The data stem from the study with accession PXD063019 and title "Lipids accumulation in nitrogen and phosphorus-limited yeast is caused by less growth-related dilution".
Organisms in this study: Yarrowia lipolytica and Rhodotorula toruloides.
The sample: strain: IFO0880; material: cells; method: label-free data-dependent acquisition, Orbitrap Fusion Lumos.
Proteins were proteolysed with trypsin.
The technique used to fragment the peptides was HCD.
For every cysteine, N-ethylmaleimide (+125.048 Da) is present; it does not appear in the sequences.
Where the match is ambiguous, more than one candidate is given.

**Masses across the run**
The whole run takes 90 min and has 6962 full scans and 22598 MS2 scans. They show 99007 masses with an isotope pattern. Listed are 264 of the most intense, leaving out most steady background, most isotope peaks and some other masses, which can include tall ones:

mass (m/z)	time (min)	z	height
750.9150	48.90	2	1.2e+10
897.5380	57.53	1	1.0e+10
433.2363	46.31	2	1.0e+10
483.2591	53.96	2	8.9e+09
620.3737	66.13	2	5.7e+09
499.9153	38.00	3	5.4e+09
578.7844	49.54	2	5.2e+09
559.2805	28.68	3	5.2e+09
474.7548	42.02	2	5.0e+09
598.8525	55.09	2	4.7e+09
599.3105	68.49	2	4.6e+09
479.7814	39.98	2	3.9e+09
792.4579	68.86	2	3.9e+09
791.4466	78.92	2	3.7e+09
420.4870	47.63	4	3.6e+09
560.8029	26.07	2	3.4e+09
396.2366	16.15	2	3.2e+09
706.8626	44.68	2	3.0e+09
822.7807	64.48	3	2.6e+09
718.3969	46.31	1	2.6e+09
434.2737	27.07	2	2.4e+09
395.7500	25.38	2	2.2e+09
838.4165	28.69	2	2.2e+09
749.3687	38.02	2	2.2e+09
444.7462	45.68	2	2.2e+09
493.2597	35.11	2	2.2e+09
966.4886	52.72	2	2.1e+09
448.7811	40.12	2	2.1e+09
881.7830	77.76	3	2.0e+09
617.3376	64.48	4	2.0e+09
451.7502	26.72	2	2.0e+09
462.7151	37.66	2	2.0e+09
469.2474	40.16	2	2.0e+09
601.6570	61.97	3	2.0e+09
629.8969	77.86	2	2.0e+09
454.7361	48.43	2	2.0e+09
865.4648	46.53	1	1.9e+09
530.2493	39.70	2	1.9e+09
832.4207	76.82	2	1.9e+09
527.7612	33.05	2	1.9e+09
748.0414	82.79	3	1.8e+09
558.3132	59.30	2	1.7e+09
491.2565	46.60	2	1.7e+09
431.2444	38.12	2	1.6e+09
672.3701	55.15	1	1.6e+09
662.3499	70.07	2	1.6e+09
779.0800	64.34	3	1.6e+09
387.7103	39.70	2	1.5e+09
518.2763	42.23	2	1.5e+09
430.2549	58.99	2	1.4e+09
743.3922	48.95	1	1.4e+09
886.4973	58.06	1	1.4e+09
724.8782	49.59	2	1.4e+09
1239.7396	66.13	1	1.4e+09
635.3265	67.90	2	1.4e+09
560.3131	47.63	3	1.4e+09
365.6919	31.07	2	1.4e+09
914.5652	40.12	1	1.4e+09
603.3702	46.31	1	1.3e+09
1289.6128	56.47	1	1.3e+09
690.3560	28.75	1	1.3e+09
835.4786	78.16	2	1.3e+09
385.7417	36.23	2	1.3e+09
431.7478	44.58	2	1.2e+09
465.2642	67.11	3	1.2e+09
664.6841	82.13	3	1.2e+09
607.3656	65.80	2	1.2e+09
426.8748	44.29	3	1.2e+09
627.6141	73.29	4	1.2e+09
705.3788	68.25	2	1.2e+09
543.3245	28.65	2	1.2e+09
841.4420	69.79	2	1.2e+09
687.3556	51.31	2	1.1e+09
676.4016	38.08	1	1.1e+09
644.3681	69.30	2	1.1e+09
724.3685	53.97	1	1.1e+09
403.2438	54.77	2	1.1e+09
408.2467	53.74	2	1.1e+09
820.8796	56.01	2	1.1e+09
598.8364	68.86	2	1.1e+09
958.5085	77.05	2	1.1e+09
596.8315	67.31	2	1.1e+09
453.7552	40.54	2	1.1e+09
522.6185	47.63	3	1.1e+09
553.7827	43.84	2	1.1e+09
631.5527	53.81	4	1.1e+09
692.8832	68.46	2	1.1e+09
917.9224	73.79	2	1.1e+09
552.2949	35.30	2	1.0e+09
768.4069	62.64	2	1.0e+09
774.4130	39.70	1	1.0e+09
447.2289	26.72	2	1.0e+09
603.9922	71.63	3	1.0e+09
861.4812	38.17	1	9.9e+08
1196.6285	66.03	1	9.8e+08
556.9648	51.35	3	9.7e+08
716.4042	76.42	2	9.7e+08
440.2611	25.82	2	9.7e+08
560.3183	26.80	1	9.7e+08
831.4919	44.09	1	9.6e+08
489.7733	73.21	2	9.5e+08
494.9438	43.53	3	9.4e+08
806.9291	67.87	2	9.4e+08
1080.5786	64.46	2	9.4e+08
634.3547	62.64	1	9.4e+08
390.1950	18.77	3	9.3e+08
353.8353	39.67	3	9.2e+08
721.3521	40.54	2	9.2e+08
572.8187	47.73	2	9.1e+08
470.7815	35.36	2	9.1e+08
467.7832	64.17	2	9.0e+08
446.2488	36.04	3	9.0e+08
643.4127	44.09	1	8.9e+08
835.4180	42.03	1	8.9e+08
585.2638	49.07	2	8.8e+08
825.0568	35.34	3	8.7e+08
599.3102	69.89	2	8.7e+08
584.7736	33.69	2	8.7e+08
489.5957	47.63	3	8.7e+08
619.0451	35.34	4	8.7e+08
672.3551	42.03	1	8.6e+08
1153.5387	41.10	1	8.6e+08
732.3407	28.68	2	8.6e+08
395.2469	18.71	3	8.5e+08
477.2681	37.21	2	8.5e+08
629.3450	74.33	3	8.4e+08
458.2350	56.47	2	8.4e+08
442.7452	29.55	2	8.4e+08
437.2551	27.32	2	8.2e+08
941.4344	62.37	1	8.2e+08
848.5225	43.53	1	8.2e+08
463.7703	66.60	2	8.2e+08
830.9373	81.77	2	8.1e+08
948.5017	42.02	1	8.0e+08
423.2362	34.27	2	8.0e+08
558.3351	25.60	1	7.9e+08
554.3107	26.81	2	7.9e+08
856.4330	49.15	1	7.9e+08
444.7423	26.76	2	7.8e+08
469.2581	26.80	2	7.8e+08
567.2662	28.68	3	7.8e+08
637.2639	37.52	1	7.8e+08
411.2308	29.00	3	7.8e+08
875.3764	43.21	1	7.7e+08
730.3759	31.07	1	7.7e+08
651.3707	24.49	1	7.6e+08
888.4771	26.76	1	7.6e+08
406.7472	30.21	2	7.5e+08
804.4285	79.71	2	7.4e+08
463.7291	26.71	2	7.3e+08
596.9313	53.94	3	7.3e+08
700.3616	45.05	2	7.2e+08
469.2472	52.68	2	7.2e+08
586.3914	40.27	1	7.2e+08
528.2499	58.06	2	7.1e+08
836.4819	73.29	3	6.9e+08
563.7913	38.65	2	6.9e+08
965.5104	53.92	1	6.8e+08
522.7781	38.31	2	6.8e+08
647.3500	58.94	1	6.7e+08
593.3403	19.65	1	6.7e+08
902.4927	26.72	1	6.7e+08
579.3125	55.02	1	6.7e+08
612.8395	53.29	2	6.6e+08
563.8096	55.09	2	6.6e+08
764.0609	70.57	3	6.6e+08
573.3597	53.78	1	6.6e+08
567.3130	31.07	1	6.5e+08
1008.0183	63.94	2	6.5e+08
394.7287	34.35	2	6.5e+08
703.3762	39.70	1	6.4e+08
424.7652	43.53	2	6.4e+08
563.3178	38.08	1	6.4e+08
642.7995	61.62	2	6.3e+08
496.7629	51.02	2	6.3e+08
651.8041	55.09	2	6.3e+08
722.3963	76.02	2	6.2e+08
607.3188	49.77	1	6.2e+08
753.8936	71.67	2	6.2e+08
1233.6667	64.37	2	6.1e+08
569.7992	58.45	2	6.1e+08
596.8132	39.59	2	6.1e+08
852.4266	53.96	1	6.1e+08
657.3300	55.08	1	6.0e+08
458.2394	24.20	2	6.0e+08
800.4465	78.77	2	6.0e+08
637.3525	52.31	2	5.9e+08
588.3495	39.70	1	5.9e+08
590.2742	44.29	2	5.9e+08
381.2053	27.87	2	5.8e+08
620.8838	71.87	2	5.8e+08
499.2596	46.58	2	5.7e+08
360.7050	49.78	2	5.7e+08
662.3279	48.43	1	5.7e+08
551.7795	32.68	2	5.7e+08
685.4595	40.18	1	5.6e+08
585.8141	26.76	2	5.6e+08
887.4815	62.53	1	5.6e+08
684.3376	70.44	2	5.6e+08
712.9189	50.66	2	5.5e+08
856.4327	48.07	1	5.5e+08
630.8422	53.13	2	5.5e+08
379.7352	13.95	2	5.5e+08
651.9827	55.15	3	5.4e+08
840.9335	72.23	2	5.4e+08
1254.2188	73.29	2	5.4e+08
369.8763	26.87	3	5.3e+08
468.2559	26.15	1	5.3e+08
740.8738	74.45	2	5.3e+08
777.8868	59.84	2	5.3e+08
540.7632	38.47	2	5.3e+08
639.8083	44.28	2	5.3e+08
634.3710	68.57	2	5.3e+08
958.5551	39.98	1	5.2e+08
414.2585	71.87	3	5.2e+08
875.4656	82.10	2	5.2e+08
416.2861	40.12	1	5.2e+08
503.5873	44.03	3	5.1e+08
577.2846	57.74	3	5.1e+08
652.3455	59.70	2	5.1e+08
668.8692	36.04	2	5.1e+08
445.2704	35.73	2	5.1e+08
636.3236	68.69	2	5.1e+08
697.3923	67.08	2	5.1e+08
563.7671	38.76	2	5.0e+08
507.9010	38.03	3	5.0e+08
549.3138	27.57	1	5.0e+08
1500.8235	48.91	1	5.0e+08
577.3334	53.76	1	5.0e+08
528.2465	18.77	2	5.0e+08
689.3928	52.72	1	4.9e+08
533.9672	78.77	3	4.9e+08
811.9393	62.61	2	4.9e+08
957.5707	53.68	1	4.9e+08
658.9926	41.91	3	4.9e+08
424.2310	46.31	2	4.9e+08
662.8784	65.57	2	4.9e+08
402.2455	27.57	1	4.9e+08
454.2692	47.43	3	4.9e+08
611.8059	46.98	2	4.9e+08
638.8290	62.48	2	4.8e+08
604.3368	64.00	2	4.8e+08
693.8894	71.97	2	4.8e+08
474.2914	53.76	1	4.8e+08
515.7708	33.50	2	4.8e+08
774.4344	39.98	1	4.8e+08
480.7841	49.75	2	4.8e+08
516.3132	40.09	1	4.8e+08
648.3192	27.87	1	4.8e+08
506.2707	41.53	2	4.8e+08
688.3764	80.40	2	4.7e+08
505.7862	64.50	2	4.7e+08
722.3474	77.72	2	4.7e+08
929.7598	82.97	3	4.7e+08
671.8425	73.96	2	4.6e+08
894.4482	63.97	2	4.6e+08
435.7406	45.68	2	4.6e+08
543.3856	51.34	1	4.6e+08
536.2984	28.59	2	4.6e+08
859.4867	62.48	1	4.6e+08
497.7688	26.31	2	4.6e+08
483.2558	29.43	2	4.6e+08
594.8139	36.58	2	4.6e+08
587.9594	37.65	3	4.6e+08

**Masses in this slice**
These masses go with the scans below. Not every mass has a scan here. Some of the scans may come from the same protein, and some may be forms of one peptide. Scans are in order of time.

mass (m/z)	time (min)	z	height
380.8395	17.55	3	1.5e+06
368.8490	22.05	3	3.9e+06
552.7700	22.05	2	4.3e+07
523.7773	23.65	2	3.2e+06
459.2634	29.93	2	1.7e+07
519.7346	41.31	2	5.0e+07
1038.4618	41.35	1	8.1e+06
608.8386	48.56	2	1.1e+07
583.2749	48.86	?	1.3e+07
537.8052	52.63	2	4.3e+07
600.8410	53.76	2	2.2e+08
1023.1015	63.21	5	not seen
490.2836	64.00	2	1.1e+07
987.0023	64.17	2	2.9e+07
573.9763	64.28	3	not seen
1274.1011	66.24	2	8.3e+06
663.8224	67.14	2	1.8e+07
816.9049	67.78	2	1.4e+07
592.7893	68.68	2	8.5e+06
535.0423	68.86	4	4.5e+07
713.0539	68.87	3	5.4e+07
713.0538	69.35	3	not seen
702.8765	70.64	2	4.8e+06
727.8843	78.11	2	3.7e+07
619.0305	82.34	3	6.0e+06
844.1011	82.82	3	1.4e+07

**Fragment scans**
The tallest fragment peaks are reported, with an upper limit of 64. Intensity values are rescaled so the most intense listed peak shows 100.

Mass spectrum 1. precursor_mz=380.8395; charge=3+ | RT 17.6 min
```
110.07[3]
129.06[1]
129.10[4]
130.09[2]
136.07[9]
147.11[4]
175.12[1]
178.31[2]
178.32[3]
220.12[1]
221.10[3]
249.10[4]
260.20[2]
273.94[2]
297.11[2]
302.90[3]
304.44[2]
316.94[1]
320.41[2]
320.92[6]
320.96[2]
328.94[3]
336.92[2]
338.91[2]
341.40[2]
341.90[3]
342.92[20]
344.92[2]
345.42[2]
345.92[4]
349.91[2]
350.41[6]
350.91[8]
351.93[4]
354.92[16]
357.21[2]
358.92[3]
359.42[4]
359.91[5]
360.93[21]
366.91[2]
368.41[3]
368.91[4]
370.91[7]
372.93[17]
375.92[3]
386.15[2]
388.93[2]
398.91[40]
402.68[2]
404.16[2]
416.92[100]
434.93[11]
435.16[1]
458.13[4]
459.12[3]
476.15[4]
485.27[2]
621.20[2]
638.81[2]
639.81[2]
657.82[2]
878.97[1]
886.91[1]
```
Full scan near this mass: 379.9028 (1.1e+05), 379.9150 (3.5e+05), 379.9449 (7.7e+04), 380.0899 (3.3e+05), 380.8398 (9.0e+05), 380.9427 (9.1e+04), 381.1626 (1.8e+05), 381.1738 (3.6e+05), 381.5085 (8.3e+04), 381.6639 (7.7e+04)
Best hit: no peptide assigned

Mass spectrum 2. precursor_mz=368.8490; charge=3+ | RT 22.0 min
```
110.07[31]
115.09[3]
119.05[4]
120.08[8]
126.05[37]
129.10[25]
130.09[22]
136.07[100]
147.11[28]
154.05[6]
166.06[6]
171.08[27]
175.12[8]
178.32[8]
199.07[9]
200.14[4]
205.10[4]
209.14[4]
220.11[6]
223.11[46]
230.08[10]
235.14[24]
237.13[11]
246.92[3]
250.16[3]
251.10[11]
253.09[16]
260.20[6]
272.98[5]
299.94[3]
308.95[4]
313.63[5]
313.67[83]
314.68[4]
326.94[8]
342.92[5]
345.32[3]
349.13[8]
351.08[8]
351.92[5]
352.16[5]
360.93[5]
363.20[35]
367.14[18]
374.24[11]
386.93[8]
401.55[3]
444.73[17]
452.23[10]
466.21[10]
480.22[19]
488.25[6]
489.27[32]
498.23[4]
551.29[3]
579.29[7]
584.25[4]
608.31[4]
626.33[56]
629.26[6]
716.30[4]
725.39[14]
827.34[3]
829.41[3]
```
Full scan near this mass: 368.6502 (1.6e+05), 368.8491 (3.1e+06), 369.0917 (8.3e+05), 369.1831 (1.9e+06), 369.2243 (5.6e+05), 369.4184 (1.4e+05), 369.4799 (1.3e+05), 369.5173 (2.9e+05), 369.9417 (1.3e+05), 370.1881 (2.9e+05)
Best hit: ESYVHDNIK (confidence 0.99)
Protein: 2-nitropropane dioxygenase (Rt10032_c01g0233, A0A511K8B3)
Assigned peaks:
ion	m/z
imm(Y)	136.07
y5++	313.67
y5	626.33
internal-SY-CO	223.11
y6++	363.20
y4	489.27
imm(H)	110.07
y1	147.11
y1-H2O	129.10
y1-NH3	130.09
internal-HDNI	480.22
internal-HDN	367.14
y7++	444.73
internal-HD	253.09
y6	725.39
internal-VH	237.13
y3	374.24
internal-SY	251.10
internal-VHDN	466.21
internal-DN	230.08
b2-H2O	199.07
y2	260.20
y8++	488.25
internal-VHD	352.16
y5-H2O	608.31
internal-VH-CO	209.14
b7-H2O	827.34

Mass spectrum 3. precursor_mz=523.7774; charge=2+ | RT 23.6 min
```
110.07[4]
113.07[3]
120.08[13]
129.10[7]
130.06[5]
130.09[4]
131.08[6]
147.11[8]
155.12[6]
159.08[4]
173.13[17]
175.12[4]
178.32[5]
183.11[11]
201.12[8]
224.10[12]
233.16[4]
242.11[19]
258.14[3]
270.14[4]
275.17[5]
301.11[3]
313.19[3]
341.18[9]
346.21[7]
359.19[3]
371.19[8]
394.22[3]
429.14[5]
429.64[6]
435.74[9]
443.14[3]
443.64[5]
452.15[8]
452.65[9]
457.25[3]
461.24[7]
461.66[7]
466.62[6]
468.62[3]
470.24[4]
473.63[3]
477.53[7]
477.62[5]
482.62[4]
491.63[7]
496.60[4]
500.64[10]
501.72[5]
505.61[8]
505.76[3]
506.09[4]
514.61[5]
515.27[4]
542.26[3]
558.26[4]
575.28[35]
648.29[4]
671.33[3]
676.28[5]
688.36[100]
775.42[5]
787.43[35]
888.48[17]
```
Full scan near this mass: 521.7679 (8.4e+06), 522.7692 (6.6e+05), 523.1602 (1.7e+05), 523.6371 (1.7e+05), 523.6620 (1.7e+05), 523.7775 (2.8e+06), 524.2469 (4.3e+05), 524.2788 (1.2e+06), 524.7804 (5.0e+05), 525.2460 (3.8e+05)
Best hit: ASTVLNDAQK (confidence 0.99)
Protein: MICOS complex subunit MIC60 (FGENESH: predicted gene_1.532, A0A0K3CBZ7)
Assigned peaks:
ion	m/z
y6	688.36
y7	787.43
y5	575.28
b3-H2O	242.11
internal-TV-CO	173.13
y8	888.48
internal-TV-H2O	183.11
y8-H2O++	435.74
b4-H2O	341.18
internal-TV	201.12
y1	147.11
y1-H2O	129.10
y4	461.24
y3	346.21
a2	131.08
y2	275.17
y1-NH3	130.09
b2	159.08
y5-NH3	558.26
y2-NH3	258.14
y7++	394.22
y6-NH3	671.33
internal-NDA	301.11
b4	359.19

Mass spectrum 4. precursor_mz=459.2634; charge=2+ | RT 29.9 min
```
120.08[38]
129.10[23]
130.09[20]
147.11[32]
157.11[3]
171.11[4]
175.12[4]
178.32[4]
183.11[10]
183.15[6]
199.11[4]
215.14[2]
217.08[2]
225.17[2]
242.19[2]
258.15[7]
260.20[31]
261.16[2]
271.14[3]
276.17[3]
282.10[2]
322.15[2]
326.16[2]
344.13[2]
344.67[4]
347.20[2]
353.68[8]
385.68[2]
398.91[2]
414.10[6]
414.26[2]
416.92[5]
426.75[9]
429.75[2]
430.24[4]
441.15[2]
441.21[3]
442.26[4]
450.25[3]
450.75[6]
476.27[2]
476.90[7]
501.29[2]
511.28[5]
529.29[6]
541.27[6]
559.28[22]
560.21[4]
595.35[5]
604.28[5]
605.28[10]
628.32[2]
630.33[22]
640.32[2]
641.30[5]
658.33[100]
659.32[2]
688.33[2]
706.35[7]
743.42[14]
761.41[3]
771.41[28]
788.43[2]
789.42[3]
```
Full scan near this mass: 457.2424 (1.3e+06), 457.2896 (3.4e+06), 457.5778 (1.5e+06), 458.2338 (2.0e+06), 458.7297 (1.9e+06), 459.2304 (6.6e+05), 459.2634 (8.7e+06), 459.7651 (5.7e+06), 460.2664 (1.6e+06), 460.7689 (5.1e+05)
Best hit: RWVSEIK (confidence 0.75)
Protein: MICOS complex subunit MIC60 (FGENESH: predicted gene_1.532, A0A0K3CBZ7), if the peptide is right
Assigned peaks:
ion	m/z
b5	658.33
y1	147.11
y2	260.20
b6	771.41
y1-H2O	129.10
a5	630.33
y1-NH3	130.09
y6-H2O	743.42
precursor-NH3++	450.75
b4	529.29
b5-NH3	641.30
b4-H2O	511.28
b3	442.26
precursor-H2O++	450.25
y6	761.41
y2-H2O	242.19
y4	476.27
b2-NH3	326.16
a3	414.26
internal-SE	217.08
a4	501.29
b5-H2O	640.32

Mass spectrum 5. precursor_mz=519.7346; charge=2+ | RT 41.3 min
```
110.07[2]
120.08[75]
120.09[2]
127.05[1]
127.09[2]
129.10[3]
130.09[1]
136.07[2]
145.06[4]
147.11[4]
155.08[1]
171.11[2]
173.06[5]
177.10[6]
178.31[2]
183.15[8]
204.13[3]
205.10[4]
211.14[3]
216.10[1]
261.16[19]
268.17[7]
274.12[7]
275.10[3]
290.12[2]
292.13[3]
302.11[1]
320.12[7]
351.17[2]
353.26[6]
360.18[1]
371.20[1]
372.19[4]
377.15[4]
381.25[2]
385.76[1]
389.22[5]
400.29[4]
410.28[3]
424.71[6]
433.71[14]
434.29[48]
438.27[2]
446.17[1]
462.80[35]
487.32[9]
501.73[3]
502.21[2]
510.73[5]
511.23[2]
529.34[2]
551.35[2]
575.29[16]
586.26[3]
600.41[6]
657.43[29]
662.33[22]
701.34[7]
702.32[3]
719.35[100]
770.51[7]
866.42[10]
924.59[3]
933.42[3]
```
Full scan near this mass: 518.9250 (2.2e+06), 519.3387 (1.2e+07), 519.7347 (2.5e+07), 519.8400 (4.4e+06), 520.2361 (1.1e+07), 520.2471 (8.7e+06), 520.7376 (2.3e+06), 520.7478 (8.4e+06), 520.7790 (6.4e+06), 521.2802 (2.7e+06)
Best hit: DGFGSWQGGK (confidence 0.99)
Protein: RNA helicase (FGENESH: predicted gene_2.381, A0A0K3CDW2)
Assigned peaks:
ion	m/z
y7	719.35
imm(F)	120.08
y6	662.33
y3	261.16
y5	575.29
y8++	433.71
y8	866.42
y7-H2O	701.34
internal-SW	274.12
b3	320.12
internal-GF-CO	177.10
y8-H2O++	424.71
b2	173.06
y4	389.22
precursor-H2O++	510.73
a2	145.06
y1	147.11
internal-GF	205.10
y4-NH3	372.19
b4	377.15
y1-H2O	129.10
y7-NH3	702.32
y2	204.13
a3	292.13
y7-H2O++	351.17
precursor-NH3++	511.23
y4-H2O	371.20
y7++	360.18
b5-H2O	446.17
b3-H2O	302.11
y1-NH3	130.09
Probably co-isolated: GIPLLVLANK, 2+, precursor 519.34. Ions: b2 171.11, b3 268.17, b4 381.25, y6 657.43, y7 770.51

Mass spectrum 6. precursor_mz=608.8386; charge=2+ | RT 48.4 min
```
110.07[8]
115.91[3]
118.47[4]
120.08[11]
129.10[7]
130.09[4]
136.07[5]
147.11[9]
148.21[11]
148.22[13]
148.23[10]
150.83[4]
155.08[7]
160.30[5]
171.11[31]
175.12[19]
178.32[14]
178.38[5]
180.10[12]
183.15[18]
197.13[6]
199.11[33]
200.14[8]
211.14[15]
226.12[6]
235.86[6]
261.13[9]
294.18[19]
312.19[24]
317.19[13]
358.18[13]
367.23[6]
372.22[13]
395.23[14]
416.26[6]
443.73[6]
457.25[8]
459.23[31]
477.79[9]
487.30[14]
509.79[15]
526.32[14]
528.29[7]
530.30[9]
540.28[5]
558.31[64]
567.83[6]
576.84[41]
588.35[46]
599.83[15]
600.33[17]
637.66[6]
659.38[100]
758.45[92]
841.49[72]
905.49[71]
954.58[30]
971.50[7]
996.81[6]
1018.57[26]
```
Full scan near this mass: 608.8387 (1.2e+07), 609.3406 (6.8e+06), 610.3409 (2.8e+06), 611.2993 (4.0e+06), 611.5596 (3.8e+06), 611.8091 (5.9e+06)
Best hit: TPIM(ox)VATAVAAR (confidence 0.99)
Protein: RNA helicase (FGENESH: predicted gene_2.381, A0A0K3CDW2)
Assigned peaks:
ion	m/z
y7	659.38
y8	758.45
y9-CH4SO	841.49
y9	905.49
y11++	558.31
y6	588.35
precursor-CH4SO++	576.84
b2	199.11
b4	459.23
a2	171.11
y10-CH4SO	954.58
y10	1018.57
b3	312.19
y1	175.12
b3-H2O	294.18
internal-PI-CO	183.15
precursor-NH3++	600.33
precursor-H2O++	599.83
y10++	509.79
internal-PI	211.14
b4-CH4SO	395.23
y5	487.30
y11-CH4SO++	526.32
internal-PIM(ox)	358.18
y3	317.19
internal-IM(ox)	261.13
y10-CH4SO++	477.79
internal-PIM(ox)V	457.25
y4	416.26
b5-H2O	540.28

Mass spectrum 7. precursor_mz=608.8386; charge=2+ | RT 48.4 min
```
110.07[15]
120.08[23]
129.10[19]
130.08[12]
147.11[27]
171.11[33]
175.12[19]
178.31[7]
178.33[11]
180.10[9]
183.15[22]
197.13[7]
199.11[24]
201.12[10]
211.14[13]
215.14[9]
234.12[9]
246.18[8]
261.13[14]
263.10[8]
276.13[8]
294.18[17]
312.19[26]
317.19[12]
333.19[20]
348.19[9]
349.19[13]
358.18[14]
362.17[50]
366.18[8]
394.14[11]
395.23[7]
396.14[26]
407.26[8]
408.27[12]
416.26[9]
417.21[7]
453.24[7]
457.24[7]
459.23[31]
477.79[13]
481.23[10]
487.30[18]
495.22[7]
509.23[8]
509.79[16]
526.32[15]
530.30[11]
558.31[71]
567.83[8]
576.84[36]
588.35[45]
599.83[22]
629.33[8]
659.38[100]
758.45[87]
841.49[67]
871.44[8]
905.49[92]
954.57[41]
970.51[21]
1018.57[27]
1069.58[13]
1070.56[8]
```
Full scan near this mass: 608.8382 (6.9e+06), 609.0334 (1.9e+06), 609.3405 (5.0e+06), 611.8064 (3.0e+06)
Same precursor as scan 6 and at about the same time. Recurring here: scan 6's y5, y6, y7, y8, y9, y10, y10++ and y11++.
Best hit: TPIM(ox)VATAVAAR (confidence 0.99)
Protein: RNA helicase (FGENESH: predicted gene_2.381, A0A0K3CDW2)
Assigned peaks:
ion	m/z
y7	659.38
y9	905.49
y8	758.45
y11++	558.31
y9-CH4SO	841.49
y6	588.35
y10-CH4SO	954.57
precursor-CH4SO++	576.84
a2	171.11
b4	459.23
y10	1018.57
b3	312.19
b2	199.11
precursor-H2O++	599.83
internal-PI-CO	183.15
y1	175.12
y5	487.30
b3-H2O	294.18
y10++	509.79
y11-CH4SO++	526.32
internal-IM(ox)	261.13
internal-PIM(ox)	358.18
internal-PI	211.14
y10-CH4SO++	477.79
y3	317.19
y4	416.26
b6	629.33
b4-CH4SO	395.23
internal-PIM(ox)V	457.24
y9++	453.24

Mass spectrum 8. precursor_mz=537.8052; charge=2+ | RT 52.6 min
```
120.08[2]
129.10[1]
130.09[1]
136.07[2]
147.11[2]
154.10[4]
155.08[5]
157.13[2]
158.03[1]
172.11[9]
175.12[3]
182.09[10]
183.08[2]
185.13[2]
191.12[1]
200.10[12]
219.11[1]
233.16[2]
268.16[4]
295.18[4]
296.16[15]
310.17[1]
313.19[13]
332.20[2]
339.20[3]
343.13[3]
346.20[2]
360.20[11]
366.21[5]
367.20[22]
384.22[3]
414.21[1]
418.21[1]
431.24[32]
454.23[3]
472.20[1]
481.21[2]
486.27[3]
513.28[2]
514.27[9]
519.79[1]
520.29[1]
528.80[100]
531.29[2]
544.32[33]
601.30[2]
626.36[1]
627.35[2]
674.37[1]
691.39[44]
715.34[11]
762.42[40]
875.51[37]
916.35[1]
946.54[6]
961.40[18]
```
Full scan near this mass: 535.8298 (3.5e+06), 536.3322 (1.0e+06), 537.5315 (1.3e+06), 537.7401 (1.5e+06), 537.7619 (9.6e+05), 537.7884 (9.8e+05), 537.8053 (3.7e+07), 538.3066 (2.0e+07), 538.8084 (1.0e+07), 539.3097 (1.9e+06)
Best hit: QALAFIAGQR (confidence 0.99)
Protein: BY PROTMAP: gi|647403067|emb|CDR49241.1| RHTO0S24e01596g1_1 [Rhodosporidium toruloides] (FGENESH: predicted gene_9.455, A0A0K3CJY3)
Assigned peaks:
ion	m/z
precursor-H2O++	528.80
y6	691.39
y7	762.42
y8	875.51
y5	544.32
y4	431.24
b4-NH3	367.20
b3-NH3	296.16
b3	313.19
b2	200.10
y3	360.20
b2-H2O	182.09
b5-NH3	514.27
a2	172.11
y9	946.54
b4-H2O	366.21
b3-H2O	295.18
y1	175.12
b4	384.22
b2-NH3	183.08
imm(F)	120.08
b5-H2O	513.28
y6++	346.20
b6-NH3	627.35
internal-AL-CO	157.13
b5	531.29
internal-LAF	332.20
internal-AL	185.13
y4-NH3	414.21
b6-H2O	626.36
internal-AF-CO	191.12
internal-AF	219.11

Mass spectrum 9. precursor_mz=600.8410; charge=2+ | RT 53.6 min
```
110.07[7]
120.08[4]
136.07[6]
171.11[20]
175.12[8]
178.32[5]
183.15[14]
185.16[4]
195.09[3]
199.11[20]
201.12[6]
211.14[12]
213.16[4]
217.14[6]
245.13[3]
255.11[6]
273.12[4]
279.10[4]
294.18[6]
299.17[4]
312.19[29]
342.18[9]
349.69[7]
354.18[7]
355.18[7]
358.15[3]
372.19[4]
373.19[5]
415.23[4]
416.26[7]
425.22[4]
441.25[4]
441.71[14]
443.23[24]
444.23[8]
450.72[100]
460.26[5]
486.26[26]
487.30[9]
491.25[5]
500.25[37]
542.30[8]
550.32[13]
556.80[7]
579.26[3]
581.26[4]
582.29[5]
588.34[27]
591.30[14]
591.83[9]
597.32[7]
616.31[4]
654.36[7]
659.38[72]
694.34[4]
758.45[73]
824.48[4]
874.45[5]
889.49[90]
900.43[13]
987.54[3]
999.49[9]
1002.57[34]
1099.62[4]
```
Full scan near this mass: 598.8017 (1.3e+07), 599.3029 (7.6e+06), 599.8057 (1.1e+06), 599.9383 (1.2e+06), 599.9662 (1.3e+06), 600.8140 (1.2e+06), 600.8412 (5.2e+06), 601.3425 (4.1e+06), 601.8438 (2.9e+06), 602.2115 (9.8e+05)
Relative to scan 6, the neutral mass is about 16.00 Da lighter. The peaks in common include scan 6's b2, b3, y1, y4, y5, y6, y7 and y8. Shifted by that mass, divided by the ion's charge: scan 6's b4 to 443.23, y9 to 889.49, y10 to 1002.57, y11++ to 550.32.
Best hit: TPIMVATAVAAR (confidence 0.99)
Protein: RNA helicase (FGENESH: predicted gene_2.381, A0A0K3CDW2)
Assigned peaks:
ion	m/z
y9	889.49
y8	758.45
y7	659.38
y10	1002.57
b3	312.19
y6	588.34
b4	443.23
b2	199.11
a2	171.11
internal-PI-CO	183.15
y11++	550.32
internal-PI	211.14
precursor-H2O++	591.83
internal-PIM	342.18
y5	487.30
b5	542.30
y1	175.12
y4	416.26
internal-IM-CO	217.14
b3-H2O	294.18
internal-PIMV	441.25
a4	415.23
b4-H2O	425.22
internal-IM	245.13

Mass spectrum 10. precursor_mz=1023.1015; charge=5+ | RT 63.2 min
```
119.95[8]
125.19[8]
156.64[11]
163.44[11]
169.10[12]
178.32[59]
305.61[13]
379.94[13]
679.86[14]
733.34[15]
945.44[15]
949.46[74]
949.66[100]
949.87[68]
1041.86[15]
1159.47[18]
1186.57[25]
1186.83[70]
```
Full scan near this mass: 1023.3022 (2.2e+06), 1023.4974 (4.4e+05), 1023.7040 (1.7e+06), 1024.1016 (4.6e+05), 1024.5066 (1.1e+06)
Best hit: unassigned

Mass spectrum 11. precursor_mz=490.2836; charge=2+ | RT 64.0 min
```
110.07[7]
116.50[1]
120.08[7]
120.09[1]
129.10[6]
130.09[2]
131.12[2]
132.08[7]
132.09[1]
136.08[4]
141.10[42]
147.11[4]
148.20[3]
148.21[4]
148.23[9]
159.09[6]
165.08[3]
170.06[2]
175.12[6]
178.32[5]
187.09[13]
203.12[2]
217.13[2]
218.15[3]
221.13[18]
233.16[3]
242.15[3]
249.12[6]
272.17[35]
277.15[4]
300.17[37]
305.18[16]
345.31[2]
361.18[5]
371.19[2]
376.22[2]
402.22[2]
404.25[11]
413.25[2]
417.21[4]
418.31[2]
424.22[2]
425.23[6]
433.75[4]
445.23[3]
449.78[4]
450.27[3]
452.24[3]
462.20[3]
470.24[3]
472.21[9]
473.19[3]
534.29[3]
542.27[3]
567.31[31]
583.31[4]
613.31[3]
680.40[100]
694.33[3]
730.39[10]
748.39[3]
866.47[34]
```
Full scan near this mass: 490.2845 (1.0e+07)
Best hit: LWLYVSAK (confidence 0.99)
Protein: arginine--tRNA ligase (FGENESH: predicted gene_12.5, A0A0K3CJX9)
Assigned peaks:
ion	m/z
y6	680.40
b2	300.17
a2	272.17
y7	866.47
y5	567.31
y3	305.18
y4	404.25
imm(W)	159.09
y1-H2O	129.10
y7-NH3++	425.23
internal-LY	277.15
imm(Y)	136.08
y1	147.11
y7++	433.75
y2	218.15
b3	413.25
internal-LYV	376.22
y1-NH3	130.09

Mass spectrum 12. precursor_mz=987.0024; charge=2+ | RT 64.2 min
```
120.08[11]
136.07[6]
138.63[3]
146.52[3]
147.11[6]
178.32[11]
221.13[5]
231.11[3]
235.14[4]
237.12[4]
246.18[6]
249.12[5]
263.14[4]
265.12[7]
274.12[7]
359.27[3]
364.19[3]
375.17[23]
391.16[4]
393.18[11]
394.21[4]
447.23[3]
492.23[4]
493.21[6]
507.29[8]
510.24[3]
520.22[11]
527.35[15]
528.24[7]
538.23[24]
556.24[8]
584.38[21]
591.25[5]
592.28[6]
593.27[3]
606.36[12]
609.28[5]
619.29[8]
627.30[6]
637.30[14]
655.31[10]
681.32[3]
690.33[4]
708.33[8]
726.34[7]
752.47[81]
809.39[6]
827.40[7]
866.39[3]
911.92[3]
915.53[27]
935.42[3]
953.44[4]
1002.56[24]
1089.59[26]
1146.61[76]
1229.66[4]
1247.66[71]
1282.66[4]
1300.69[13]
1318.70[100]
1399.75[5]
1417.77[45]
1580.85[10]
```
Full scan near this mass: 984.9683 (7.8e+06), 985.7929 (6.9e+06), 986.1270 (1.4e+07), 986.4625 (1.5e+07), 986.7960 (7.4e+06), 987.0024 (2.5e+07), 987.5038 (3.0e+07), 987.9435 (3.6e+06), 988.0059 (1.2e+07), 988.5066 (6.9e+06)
Best hit: GSFTYVATGSSYPAGPALVK (confidence 0.99)
Protein: BY PROTMAP: gi|647403067|emb|CDR49241.1| RHTO0S24e01596g1_1 [Rhodosporidium toruloides] (FGENESH: predicted gene_9.455, A0A0K3CJY3)
Assigned peaks:
ion	m/z
y14	1318.70
y8	752.47
y12	1146.61
y13	1247.66
y15	1417.77
y9	915.53
y11	1089.59
b5-H2O	538.23
y10	1002.56
b4-H2O	375.17
y6	584.38
y5	527.35
b6-H2O	637.30
y14-H2O	1300.69
b4	393.18
imm(F)	120.08
b6	655.31
b5	556.24
internal-PAGPAL	507.29
b7-H2O	708.33
internal-TY	265.12
a5	528.24
b3-H2O	274.12
b8	827.40
b7	726.34
b8-H2O	809.39
imm(Y)	136.07
y2	246.18
y1	147.11
internal-FT	249.12
internal-FT-CO	221.13
y15-H2O	1399.75
internal-YV-CO	235.14
internal-TY-CO	237.12
b10-H2O	953.44
internal-YV	263.14
internal-PAGPA	394.21
internal-TYV	364.19
internal-FT-H2O	231.11
y3	359.27

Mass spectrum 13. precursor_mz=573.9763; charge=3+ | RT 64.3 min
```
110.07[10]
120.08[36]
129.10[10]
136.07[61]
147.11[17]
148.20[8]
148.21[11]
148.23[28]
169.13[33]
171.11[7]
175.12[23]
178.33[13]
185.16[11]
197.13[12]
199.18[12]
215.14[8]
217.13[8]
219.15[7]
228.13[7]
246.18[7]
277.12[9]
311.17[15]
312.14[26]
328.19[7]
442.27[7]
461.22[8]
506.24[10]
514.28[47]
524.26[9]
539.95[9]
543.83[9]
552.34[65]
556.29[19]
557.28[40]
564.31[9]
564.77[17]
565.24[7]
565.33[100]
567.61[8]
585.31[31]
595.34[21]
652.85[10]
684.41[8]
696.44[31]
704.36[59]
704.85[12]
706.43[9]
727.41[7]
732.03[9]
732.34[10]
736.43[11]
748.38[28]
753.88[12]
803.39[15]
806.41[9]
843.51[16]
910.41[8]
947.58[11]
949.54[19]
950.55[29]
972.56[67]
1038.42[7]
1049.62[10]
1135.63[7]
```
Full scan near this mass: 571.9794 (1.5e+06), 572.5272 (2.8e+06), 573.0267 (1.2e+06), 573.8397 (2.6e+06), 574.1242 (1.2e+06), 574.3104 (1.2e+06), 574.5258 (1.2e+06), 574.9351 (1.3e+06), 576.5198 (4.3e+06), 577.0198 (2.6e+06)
Best hit: RLIVVDFEYAGANPR (confidence 0.85)
Protein: Protein kinase-like domain-containing protein (AAT19DRAFT_15982, A0A2T0A5D2)
Assigned peaks:
ion	m/z
b8	972.56
imm(Y)	136.07
y5	514.28
imm(F)	120.08
b6	696.44
y6	585.31
y7	748.38
y1	175.12
b7	843.51
b9	1135.63

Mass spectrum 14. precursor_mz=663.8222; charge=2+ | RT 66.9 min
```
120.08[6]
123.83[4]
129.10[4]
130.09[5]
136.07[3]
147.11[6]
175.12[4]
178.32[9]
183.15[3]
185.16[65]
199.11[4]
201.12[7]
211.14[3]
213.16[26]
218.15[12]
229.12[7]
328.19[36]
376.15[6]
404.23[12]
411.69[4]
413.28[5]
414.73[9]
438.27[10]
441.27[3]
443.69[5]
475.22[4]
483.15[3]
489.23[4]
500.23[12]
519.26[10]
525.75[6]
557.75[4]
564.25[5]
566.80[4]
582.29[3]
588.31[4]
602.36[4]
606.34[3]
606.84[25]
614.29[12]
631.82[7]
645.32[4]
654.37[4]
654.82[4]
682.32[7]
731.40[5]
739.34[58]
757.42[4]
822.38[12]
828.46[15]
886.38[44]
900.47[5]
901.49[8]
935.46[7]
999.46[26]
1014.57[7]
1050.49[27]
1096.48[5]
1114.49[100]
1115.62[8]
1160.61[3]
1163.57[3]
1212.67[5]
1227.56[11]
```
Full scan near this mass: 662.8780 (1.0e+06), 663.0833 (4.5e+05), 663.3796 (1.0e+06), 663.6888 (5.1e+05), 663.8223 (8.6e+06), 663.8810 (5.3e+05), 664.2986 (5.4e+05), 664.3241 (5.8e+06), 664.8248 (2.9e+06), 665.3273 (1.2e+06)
Best hit: VLDLM(ox)GYDWAK (confidence 0.99)
Protein: arginine--tRNA ligase (FGENESH: predicted gene_12.5, A0A0K3CJX9)
Assigned peaks:
ion	m/z
y9	1114.49
a2	185.16
y6	739.34
y7	886.38
b3	328.19
y9-CH4SO	1050.49
y8	999.46
b2	213.16
y7-CH4SO	822.38
y10++	614.29
y8++	500.23
y2	218.15
y3	404.23
y10	1227.56
y4	519.26
precursor-CH4SO++	631.82
y2-NH3	201.12
y5	682.32
y8-CH4SO	935.46
internal-LD	229.12
y1	147.11
internal-DLM(ox)	376.15
y9-CH4SO++	525.75
a4	413.28
y9-H2O	1096.48
y1-NH3	130.09
y7++	443.69
y9++	557.75
y1-H2O	129.10
b5	588.31
y7-CH4SO++	411.69
precursor-H2O++	654.82
b6	645.32
b4	441.27
imm(Y)	136.07
internal-M(ox)GYD	483.15
y10-CH4SO++	582.29
y10-CH4SO	1163.57

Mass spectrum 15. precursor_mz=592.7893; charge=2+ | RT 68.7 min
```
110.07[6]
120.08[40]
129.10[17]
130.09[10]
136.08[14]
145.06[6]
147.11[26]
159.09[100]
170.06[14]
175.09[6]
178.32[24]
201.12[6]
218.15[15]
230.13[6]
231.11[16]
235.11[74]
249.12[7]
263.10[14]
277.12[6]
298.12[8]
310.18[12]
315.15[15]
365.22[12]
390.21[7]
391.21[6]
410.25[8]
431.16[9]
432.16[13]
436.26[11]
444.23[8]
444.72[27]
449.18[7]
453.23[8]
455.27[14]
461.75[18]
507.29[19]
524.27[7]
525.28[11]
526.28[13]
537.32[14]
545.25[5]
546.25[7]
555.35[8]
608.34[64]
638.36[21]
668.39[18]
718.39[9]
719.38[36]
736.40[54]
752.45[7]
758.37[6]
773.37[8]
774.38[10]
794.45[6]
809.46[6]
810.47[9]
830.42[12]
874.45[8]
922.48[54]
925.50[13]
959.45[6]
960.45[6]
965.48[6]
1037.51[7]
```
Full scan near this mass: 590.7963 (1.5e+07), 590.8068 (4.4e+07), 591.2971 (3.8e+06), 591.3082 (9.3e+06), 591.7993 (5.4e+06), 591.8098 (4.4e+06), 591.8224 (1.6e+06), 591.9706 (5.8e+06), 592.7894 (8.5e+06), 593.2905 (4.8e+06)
Best hit: DFWQTAAFAK (confidence 0.99)
Protein: Indole-diterpene biosynthesis protein PaxU (AAT19DRAFT_14396, A0A2T0ABJ5)
Assigned peaks:
ion	m/z
imm(W)	159.09
a2	235.11
y6	608.34
y7	736.40
y8	922.48
imm(F)	120.08
y7-NH3	719.38
y1	147.11
y5	507.29
y8++	461.75
y1-H2O	129.10
y2	218.15
internal-WQ	315.15
b2	263.10
y9-H2O++	526.28
y3	365.22
y4	436.26
y1-NH3	130.09
y7-H2O	718.39
y8-NH3++	453.23
b3	449.18
y2-NH3	201.12

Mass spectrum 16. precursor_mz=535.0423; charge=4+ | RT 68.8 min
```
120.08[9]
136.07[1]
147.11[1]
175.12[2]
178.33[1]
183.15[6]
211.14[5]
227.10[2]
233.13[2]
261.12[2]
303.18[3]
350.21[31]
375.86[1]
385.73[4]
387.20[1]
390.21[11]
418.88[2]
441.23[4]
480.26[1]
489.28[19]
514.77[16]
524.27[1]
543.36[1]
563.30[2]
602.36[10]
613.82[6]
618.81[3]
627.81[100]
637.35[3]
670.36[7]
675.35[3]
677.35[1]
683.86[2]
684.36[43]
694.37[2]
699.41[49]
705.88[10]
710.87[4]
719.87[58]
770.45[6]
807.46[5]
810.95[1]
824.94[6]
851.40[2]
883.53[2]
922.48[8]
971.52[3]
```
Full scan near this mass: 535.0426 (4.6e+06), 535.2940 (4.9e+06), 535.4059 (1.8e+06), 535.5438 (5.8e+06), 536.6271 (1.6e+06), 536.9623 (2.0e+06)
Best hit: ERRPGGVEFPELAPLVSGAR (confidence 0.50) / ERRPGGVEFPEIAPLVSGAR (confidence 0.50)
The sequence fits with Ile and with Leu.
Protein: 2-nitropropane dioxygenase (Rt10032_c01g0233, A0A511K8B3)
Assigned peaks (top candidate):
ion	m/z
b11++	627.81
b13++	719.87
y7	699.41
b12++	684.36
y7++	350.21
y5	489.28
b9++	514.77
y4	390.21
y6	602.36
imm(F)	120.08
internal-PL-CO	183.15
b15++	824.94
y8	770.45
internal-PL	211.14
b13-H2O++	710.87
y8++	385.73
b8++	441.23
y3	303.18
b11-H2O++	618.81
b12-H2O++	675.35
b10++	563.30
b11+++	418.88
y1	175.12
y9	883.53
internal-PE	227.10
b10+++	375.86
b13+++	480.26

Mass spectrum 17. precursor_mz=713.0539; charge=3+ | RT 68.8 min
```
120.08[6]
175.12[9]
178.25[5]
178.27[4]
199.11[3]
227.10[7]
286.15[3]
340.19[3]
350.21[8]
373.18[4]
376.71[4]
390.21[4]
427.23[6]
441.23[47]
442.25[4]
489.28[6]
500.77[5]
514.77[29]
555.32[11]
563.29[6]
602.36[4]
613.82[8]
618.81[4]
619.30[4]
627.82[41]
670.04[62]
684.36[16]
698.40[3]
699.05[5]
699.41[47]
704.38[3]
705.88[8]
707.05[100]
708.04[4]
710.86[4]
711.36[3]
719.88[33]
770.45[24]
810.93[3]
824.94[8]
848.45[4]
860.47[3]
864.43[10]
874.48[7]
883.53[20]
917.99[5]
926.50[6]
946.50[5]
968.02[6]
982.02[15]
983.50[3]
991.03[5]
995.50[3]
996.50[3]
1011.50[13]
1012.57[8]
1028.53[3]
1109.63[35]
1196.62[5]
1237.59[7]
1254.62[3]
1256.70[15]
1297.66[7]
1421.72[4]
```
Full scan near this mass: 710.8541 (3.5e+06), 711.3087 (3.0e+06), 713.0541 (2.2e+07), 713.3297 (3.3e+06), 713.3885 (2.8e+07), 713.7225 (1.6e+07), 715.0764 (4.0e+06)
Best hit: ERRPGGVEFPELAPLVSGAR (confidence 0.50) / ERRPGGVEFPEIAPLVSGAR (confidence 0.50)
The sequence fits with Ile and with Leu.
Protein: 2-nitropropane dioxygenase (Rt10032_c01g0233, A0A511K8B3)
Assigned peaks (top candidate):
ion	m/z
precursor-H2O+++	707.05
y19+++	670.04
b8++	441.23
y7	699.41
b11++	627.82
y11	1109.63
b13++	719.88
b9++	514.77
y8	770.45
y9	883.53
b12++	684.36
b19++	982.02
y12	1256.70
b9-NH3	1011.50
y11++	555.32
b8-NH3	864.43
y1	175.12
y10	1012.57
b15++	824.94
y7++	350.21
b16++	874.48
internal-PE	227.10
b11-NH3	1237.59
imm(F)	120.08
y5	489.28
y18++	926.50
b10++	563.29
b18++	946.50
b17++	917.99
y17++	848.45
b7++	376.71
b11-NH3++	619.30
y4-NH3	373.18
b13-H2O++	710.86
y6	602.36
b13-NH3	1421.72
b3	442.25
b11-H2O++	618.81
y4	390.21
b9	1028.53
b13-NH3++	711.36
internal-PE-CO	199.11
b11	1254.62
internal-PEL	340.19
b2	286.15

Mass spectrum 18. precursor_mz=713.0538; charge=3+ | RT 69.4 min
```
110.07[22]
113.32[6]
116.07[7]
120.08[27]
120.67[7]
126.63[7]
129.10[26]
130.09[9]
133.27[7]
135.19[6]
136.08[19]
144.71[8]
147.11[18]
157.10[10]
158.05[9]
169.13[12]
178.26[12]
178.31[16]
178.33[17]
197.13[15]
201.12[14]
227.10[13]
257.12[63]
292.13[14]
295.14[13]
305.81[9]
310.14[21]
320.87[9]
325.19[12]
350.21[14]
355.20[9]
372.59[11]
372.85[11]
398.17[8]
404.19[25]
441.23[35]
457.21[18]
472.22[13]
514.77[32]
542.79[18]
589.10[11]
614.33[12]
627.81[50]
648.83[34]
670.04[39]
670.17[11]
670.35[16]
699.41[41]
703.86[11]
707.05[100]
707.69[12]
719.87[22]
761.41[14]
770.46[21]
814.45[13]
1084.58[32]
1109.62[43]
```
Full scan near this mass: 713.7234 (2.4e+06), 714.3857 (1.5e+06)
Best hit: ERRPGGVEFPELAPLVSGAR (confidence 0.45) / ERRPGGVEFPEIAPLVSGAR (confidence 0.45)
The sequence fits with Ile and with Leu.
Protein: 2-nitropropane dioxygenase (Rt10032_c01g0233, A0A511K8B3)
Assigned peaks (top candidate):
ion	m/z
precursor-H2O+++	707.05
b11++	627.81
y11	1109.62
y7	699.41
y19+++	670.04
b8++	441.23
b9++	514.77
imm(F)	120.08
b13++	719.87
y8	770.46
y7++	350.21

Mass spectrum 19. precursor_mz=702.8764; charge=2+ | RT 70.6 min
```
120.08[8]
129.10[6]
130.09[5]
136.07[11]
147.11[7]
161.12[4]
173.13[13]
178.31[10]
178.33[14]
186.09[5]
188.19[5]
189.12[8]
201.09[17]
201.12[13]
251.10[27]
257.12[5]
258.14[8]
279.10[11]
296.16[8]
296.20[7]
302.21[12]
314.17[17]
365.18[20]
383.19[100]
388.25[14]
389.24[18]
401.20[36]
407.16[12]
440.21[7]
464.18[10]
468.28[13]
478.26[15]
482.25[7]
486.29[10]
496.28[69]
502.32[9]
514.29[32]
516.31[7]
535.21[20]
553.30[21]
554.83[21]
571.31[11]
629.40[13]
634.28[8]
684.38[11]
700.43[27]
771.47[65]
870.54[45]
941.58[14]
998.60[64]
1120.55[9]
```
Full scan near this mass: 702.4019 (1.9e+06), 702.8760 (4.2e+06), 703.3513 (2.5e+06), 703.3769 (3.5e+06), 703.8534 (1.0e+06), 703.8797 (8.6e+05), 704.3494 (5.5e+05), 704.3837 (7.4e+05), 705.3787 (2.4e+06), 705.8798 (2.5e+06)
Best hit: DYQGAVAALQAAVK (confidence 0.99)
Protein: Proteophosphoglycan 5 (FGENESH: predicted gene_1.325, A0A0K3C4D8)
Assigned peaks:
ion	m/z
y8	771.47
y11	998.60
y9	870.54
a2	251.10
y7	700.43
b5	535.21
y10	941.58
y4	388.25
y6	629.40
b3	407.16
imm(Y)	136.07
b2	279.10
b4	464.18
b6	634.28
y1	147.11
y5	516.31
y1-H2O	129.10
internal-QGA	257.12
y1-NH3	130.09

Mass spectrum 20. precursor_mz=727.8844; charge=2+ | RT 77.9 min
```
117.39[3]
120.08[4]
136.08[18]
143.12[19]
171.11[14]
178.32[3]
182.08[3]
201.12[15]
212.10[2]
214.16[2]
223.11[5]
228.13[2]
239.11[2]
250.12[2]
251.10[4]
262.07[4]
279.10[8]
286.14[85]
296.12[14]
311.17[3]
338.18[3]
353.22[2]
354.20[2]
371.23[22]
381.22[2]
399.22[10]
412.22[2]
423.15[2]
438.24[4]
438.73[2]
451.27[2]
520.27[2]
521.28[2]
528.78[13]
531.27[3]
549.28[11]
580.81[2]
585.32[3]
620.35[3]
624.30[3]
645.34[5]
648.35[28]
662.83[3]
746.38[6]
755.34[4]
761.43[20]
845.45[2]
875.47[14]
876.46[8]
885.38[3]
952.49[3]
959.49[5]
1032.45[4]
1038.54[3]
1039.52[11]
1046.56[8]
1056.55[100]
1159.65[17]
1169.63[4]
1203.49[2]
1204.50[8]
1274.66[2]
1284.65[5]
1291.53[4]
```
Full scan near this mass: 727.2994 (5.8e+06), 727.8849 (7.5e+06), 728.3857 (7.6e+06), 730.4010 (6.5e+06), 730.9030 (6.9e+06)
Best hit: GLDIPNVTHVINY (confidence 0.99)
Protein: RNA helicase (FGENESH: predicted gene_2.381, A0A0K3CDW2)
Assigned peaks:
ion	m/z
y9	1056.55
b3	286.14
internal-PNVTHV	648.35
a4	371.23
a2	143.12
imm(Y)	136.08
b11	1159.65
internal-VT	201.12
b2	171.11
y2	296.12
y9++	528.78
internal-PNVTH	549.28
y9-NH3	1039.52
b4	399.22
y2-NH3	279.10
b10	1046.56
y6	746.38
y5	645.34
y8	959.49
y11	1284.65
y10	1169.63
y9-H2O	1038.54
y1	182.08
y10++	585.32
internal-VTH	338.18
internal-PNV	311.17
internal-PN	212.10
internal-PNVT	412.22
internal-TH	239.11
internal-IN	228.13
internal-THVI	451.27
y7	845.45
b4-H2O	381.22
y9-NH3++	520.27

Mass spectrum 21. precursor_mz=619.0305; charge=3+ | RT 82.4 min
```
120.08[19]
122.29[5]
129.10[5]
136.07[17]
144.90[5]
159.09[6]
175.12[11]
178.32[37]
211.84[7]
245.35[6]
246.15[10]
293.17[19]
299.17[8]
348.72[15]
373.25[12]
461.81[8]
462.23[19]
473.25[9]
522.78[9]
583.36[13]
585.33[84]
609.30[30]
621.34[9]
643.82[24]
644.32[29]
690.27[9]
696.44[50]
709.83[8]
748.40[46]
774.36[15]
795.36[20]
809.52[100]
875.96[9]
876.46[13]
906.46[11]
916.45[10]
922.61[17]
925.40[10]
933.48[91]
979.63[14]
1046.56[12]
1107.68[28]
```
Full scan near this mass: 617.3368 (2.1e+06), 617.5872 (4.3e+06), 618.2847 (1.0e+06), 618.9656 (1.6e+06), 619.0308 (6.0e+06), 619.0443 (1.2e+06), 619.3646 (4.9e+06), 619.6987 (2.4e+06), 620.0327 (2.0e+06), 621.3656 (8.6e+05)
Best hit: AREILLLLGQYPDVVR (confidence 0.99)
Protein: arginine--tRNA ligase (FGENESH: predicted gene_12.5, A0A0K3CJX9)
Assigned peaks:
ion	m/z
b7	809.52
y8	933.48
y5	585.33
b6	696.44
y6	748.40
b10	1107.68
y5++	293.17
internal-LGQY	462.23
b8	922.61
imm(Y)	136.07
b6++	348.72
b9	979.63
b5	583.36
y7	876.46
y3	373.25
y9	1046.56
y1	175.12
y8-NH3	916.45
internal-LGQ	299.17
b8++	461.81

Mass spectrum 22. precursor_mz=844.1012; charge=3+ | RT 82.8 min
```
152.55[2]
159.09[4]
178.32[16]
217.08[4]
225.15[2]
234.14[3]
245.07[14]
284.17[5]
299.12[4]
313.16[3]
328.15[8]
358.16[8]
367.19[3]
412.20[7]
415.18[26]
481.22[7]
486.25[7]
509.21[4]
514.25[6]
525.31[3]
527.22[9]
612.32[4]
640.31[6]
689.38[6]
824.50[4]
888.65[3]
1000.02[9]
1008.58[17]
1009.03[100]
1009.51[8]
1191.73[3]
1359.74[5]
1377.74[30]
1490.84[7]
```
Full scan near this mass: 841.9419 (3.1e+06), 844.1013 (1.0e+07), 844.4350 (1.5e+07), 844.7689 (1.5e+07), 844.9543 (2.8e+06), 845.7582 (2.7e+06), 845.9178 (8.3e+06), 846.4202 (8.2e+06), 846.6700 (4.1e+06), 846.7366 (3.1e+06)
Best hit: DELGVPGWADLPNGTPSSLVQIHK (confidence 0.90)
Protein: Protein kinase-like domain-containing protein (AAT19DRAFT_15982, A0A2T0A5D2)
Assigned peaks:
ion	m/z
y19++	1009.03
y13	1377.74
b4	415.18
y9	1008.58
b2	245.07
y19-H2O++	1000.02
internal-PGWAD	527.22
b3	358.16
a5	486.25
y14	1490.84
internal-PGWA	412.20
internal-PGWADL	640.31
b5	514.25
y13++	689.38
y2	284.17
y13-H2O	1359.74
a2	217.08
imm(W)	159.09
y7	824.50
y4	525.31

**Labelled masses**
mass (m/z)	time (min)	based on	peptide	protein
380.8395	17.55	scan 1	unassigned	-
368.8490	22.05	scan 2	ESYVHDNIK	2-nitropropane dioxygenase (A0A511K8B3)
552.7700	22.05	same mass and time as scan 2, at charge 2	ESYVHDNIK	2-nitropropane dioxygenase (A0A511K8B3)
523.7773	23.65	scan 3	ASTVLNDAQK	MICOS complex subunit MIC60 (A0A0K3CBZ7)
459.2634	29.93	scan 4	RWVSEIK (uncertain)	MICOS complex subunit MIC60 (A0A0K3CBZ7), if the peptide is right
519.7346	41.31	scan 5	DGFGSWQGGK	RNA helicase (A0A0K3CDW2)
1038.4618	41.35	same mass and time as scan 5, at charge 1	DGFGSWQGGK	RNA helicase (A0A0K3CDW2)
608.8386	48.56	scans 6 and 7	TPIM(ox)VATAVAAR	RNA helicase (A0A0K3CDW2)
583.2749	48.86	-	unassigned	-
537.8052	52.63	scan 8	QALAFIAGQR	BY PROTMAP: gi|647403067|emb|CDR49241.1| RHTO0S24e01596g1_1 [Rhodosporidium toruloides] (A0A0K3CJY3)
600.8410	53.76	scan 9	TPIMVATAVAAR	RNA helicase (A0A0K3CDW2)
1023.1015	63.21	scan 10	unassigned	-
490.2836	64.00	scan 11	LWLYVSAK	arginine--tRNA ligase (A0A0K3CJX9)
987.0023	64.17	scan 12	GSFTYVATGSSYPAGPALVK	BY PROTMAP: gi|647403067|emb|CDR49241.1| RHTO0S24e01596g1_1 [Rhodosporidium toruloides] (A0A0K3CJY3)
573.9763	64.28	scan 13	RLIVVDFEYAGANPR	Protein kinase-like domain-containing protein (A0A2T0A5D2)
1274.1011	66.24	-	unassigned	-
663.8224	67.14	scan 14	VLDLM(ox)GYDWAK	arginine--tRNA ligase (A0A0K3CJX9)
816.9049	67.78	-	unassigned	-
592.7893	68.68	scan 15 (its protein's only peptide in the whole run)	DFWQTAAFAK	Indole-diterpene biosynthesis protein PaxU (A0A2T0ABJ5) (rests on one peptide)
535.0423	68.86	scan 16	ERRPGGVEFPELAPLVSGAR (I or L uncertain)	2-nitropropane dioxygenase (A0A511K8B3)
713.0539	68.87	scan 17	ERRPGGVEFPELAPLVSGAR (I or L uncertain)	2-nitropropane dioxygenase (A0A511K8B3)
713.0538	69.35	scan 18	ERRPGGVEFPELAPLVSGAR (I or L uncertain)	2-nitropropane dioxygenase (A0A511K8B3)
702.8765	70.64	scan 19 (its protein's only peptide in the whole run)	DYQGAVAALQAAVK	Proteophosphoglycan 5 (A0A0K3C4D8) (rests on one peptide)
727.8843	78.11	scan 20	GLDIPNVTHVINY	RNA helicase (A0A0K3CDW2)
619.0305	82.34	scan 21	AREILLLLGQYPDVVR	arginine--tRNA ligase (A0A0K3CJX9)
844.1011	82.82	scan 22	DELGVPGWADLPNGTPSSLVQIHK	Protein kinase-like domain-containing protein (A0A2T0A5D2)

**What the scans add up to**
- Scans 2, 16, 17 and 18: 2 peptides of 2-nitropropane dioxygenase (Rt10032_c01g0233, A0A511K8B3). These scans cover residues 222-230 and 267-286 of its 344 residues.
- Scans 5, 6, 7, 9 and 20: 3 peptides of RNA helicase (FGENESH: predicted gene_2.381, A0A0K3CDW2). These scans cover residues 116-125 and 486-510 of its 659 residues.
- Scans 8 and 12: 2 peptides of BY PROTMAP: gi|647403067|emb|CDR49241.1| RHTO0S24e01596g1_1 [Rhodosporidium toruloides] (FGENESH: predicted gene_9.455, A0A0K3CJY3). These scans cover residues 61-80 and 1749-1758 of its 2101 residues.
- Scans 11, 14 and 21: 3 peptides of arginine--tRNA ligase (FGENESH: predicted gene_12.5, A0A0K3CJX9). These scans cover residues 408-418, 552-567 and 610-617 of its 635 residues.
- Scans 13 and 22: 2 peptides of Protein kinase-like domain-containing protein (AAT19DRAFT_15982, A0A2T0A5D2). These scans cover residues 135-158 and 663-677 of its 862 residues.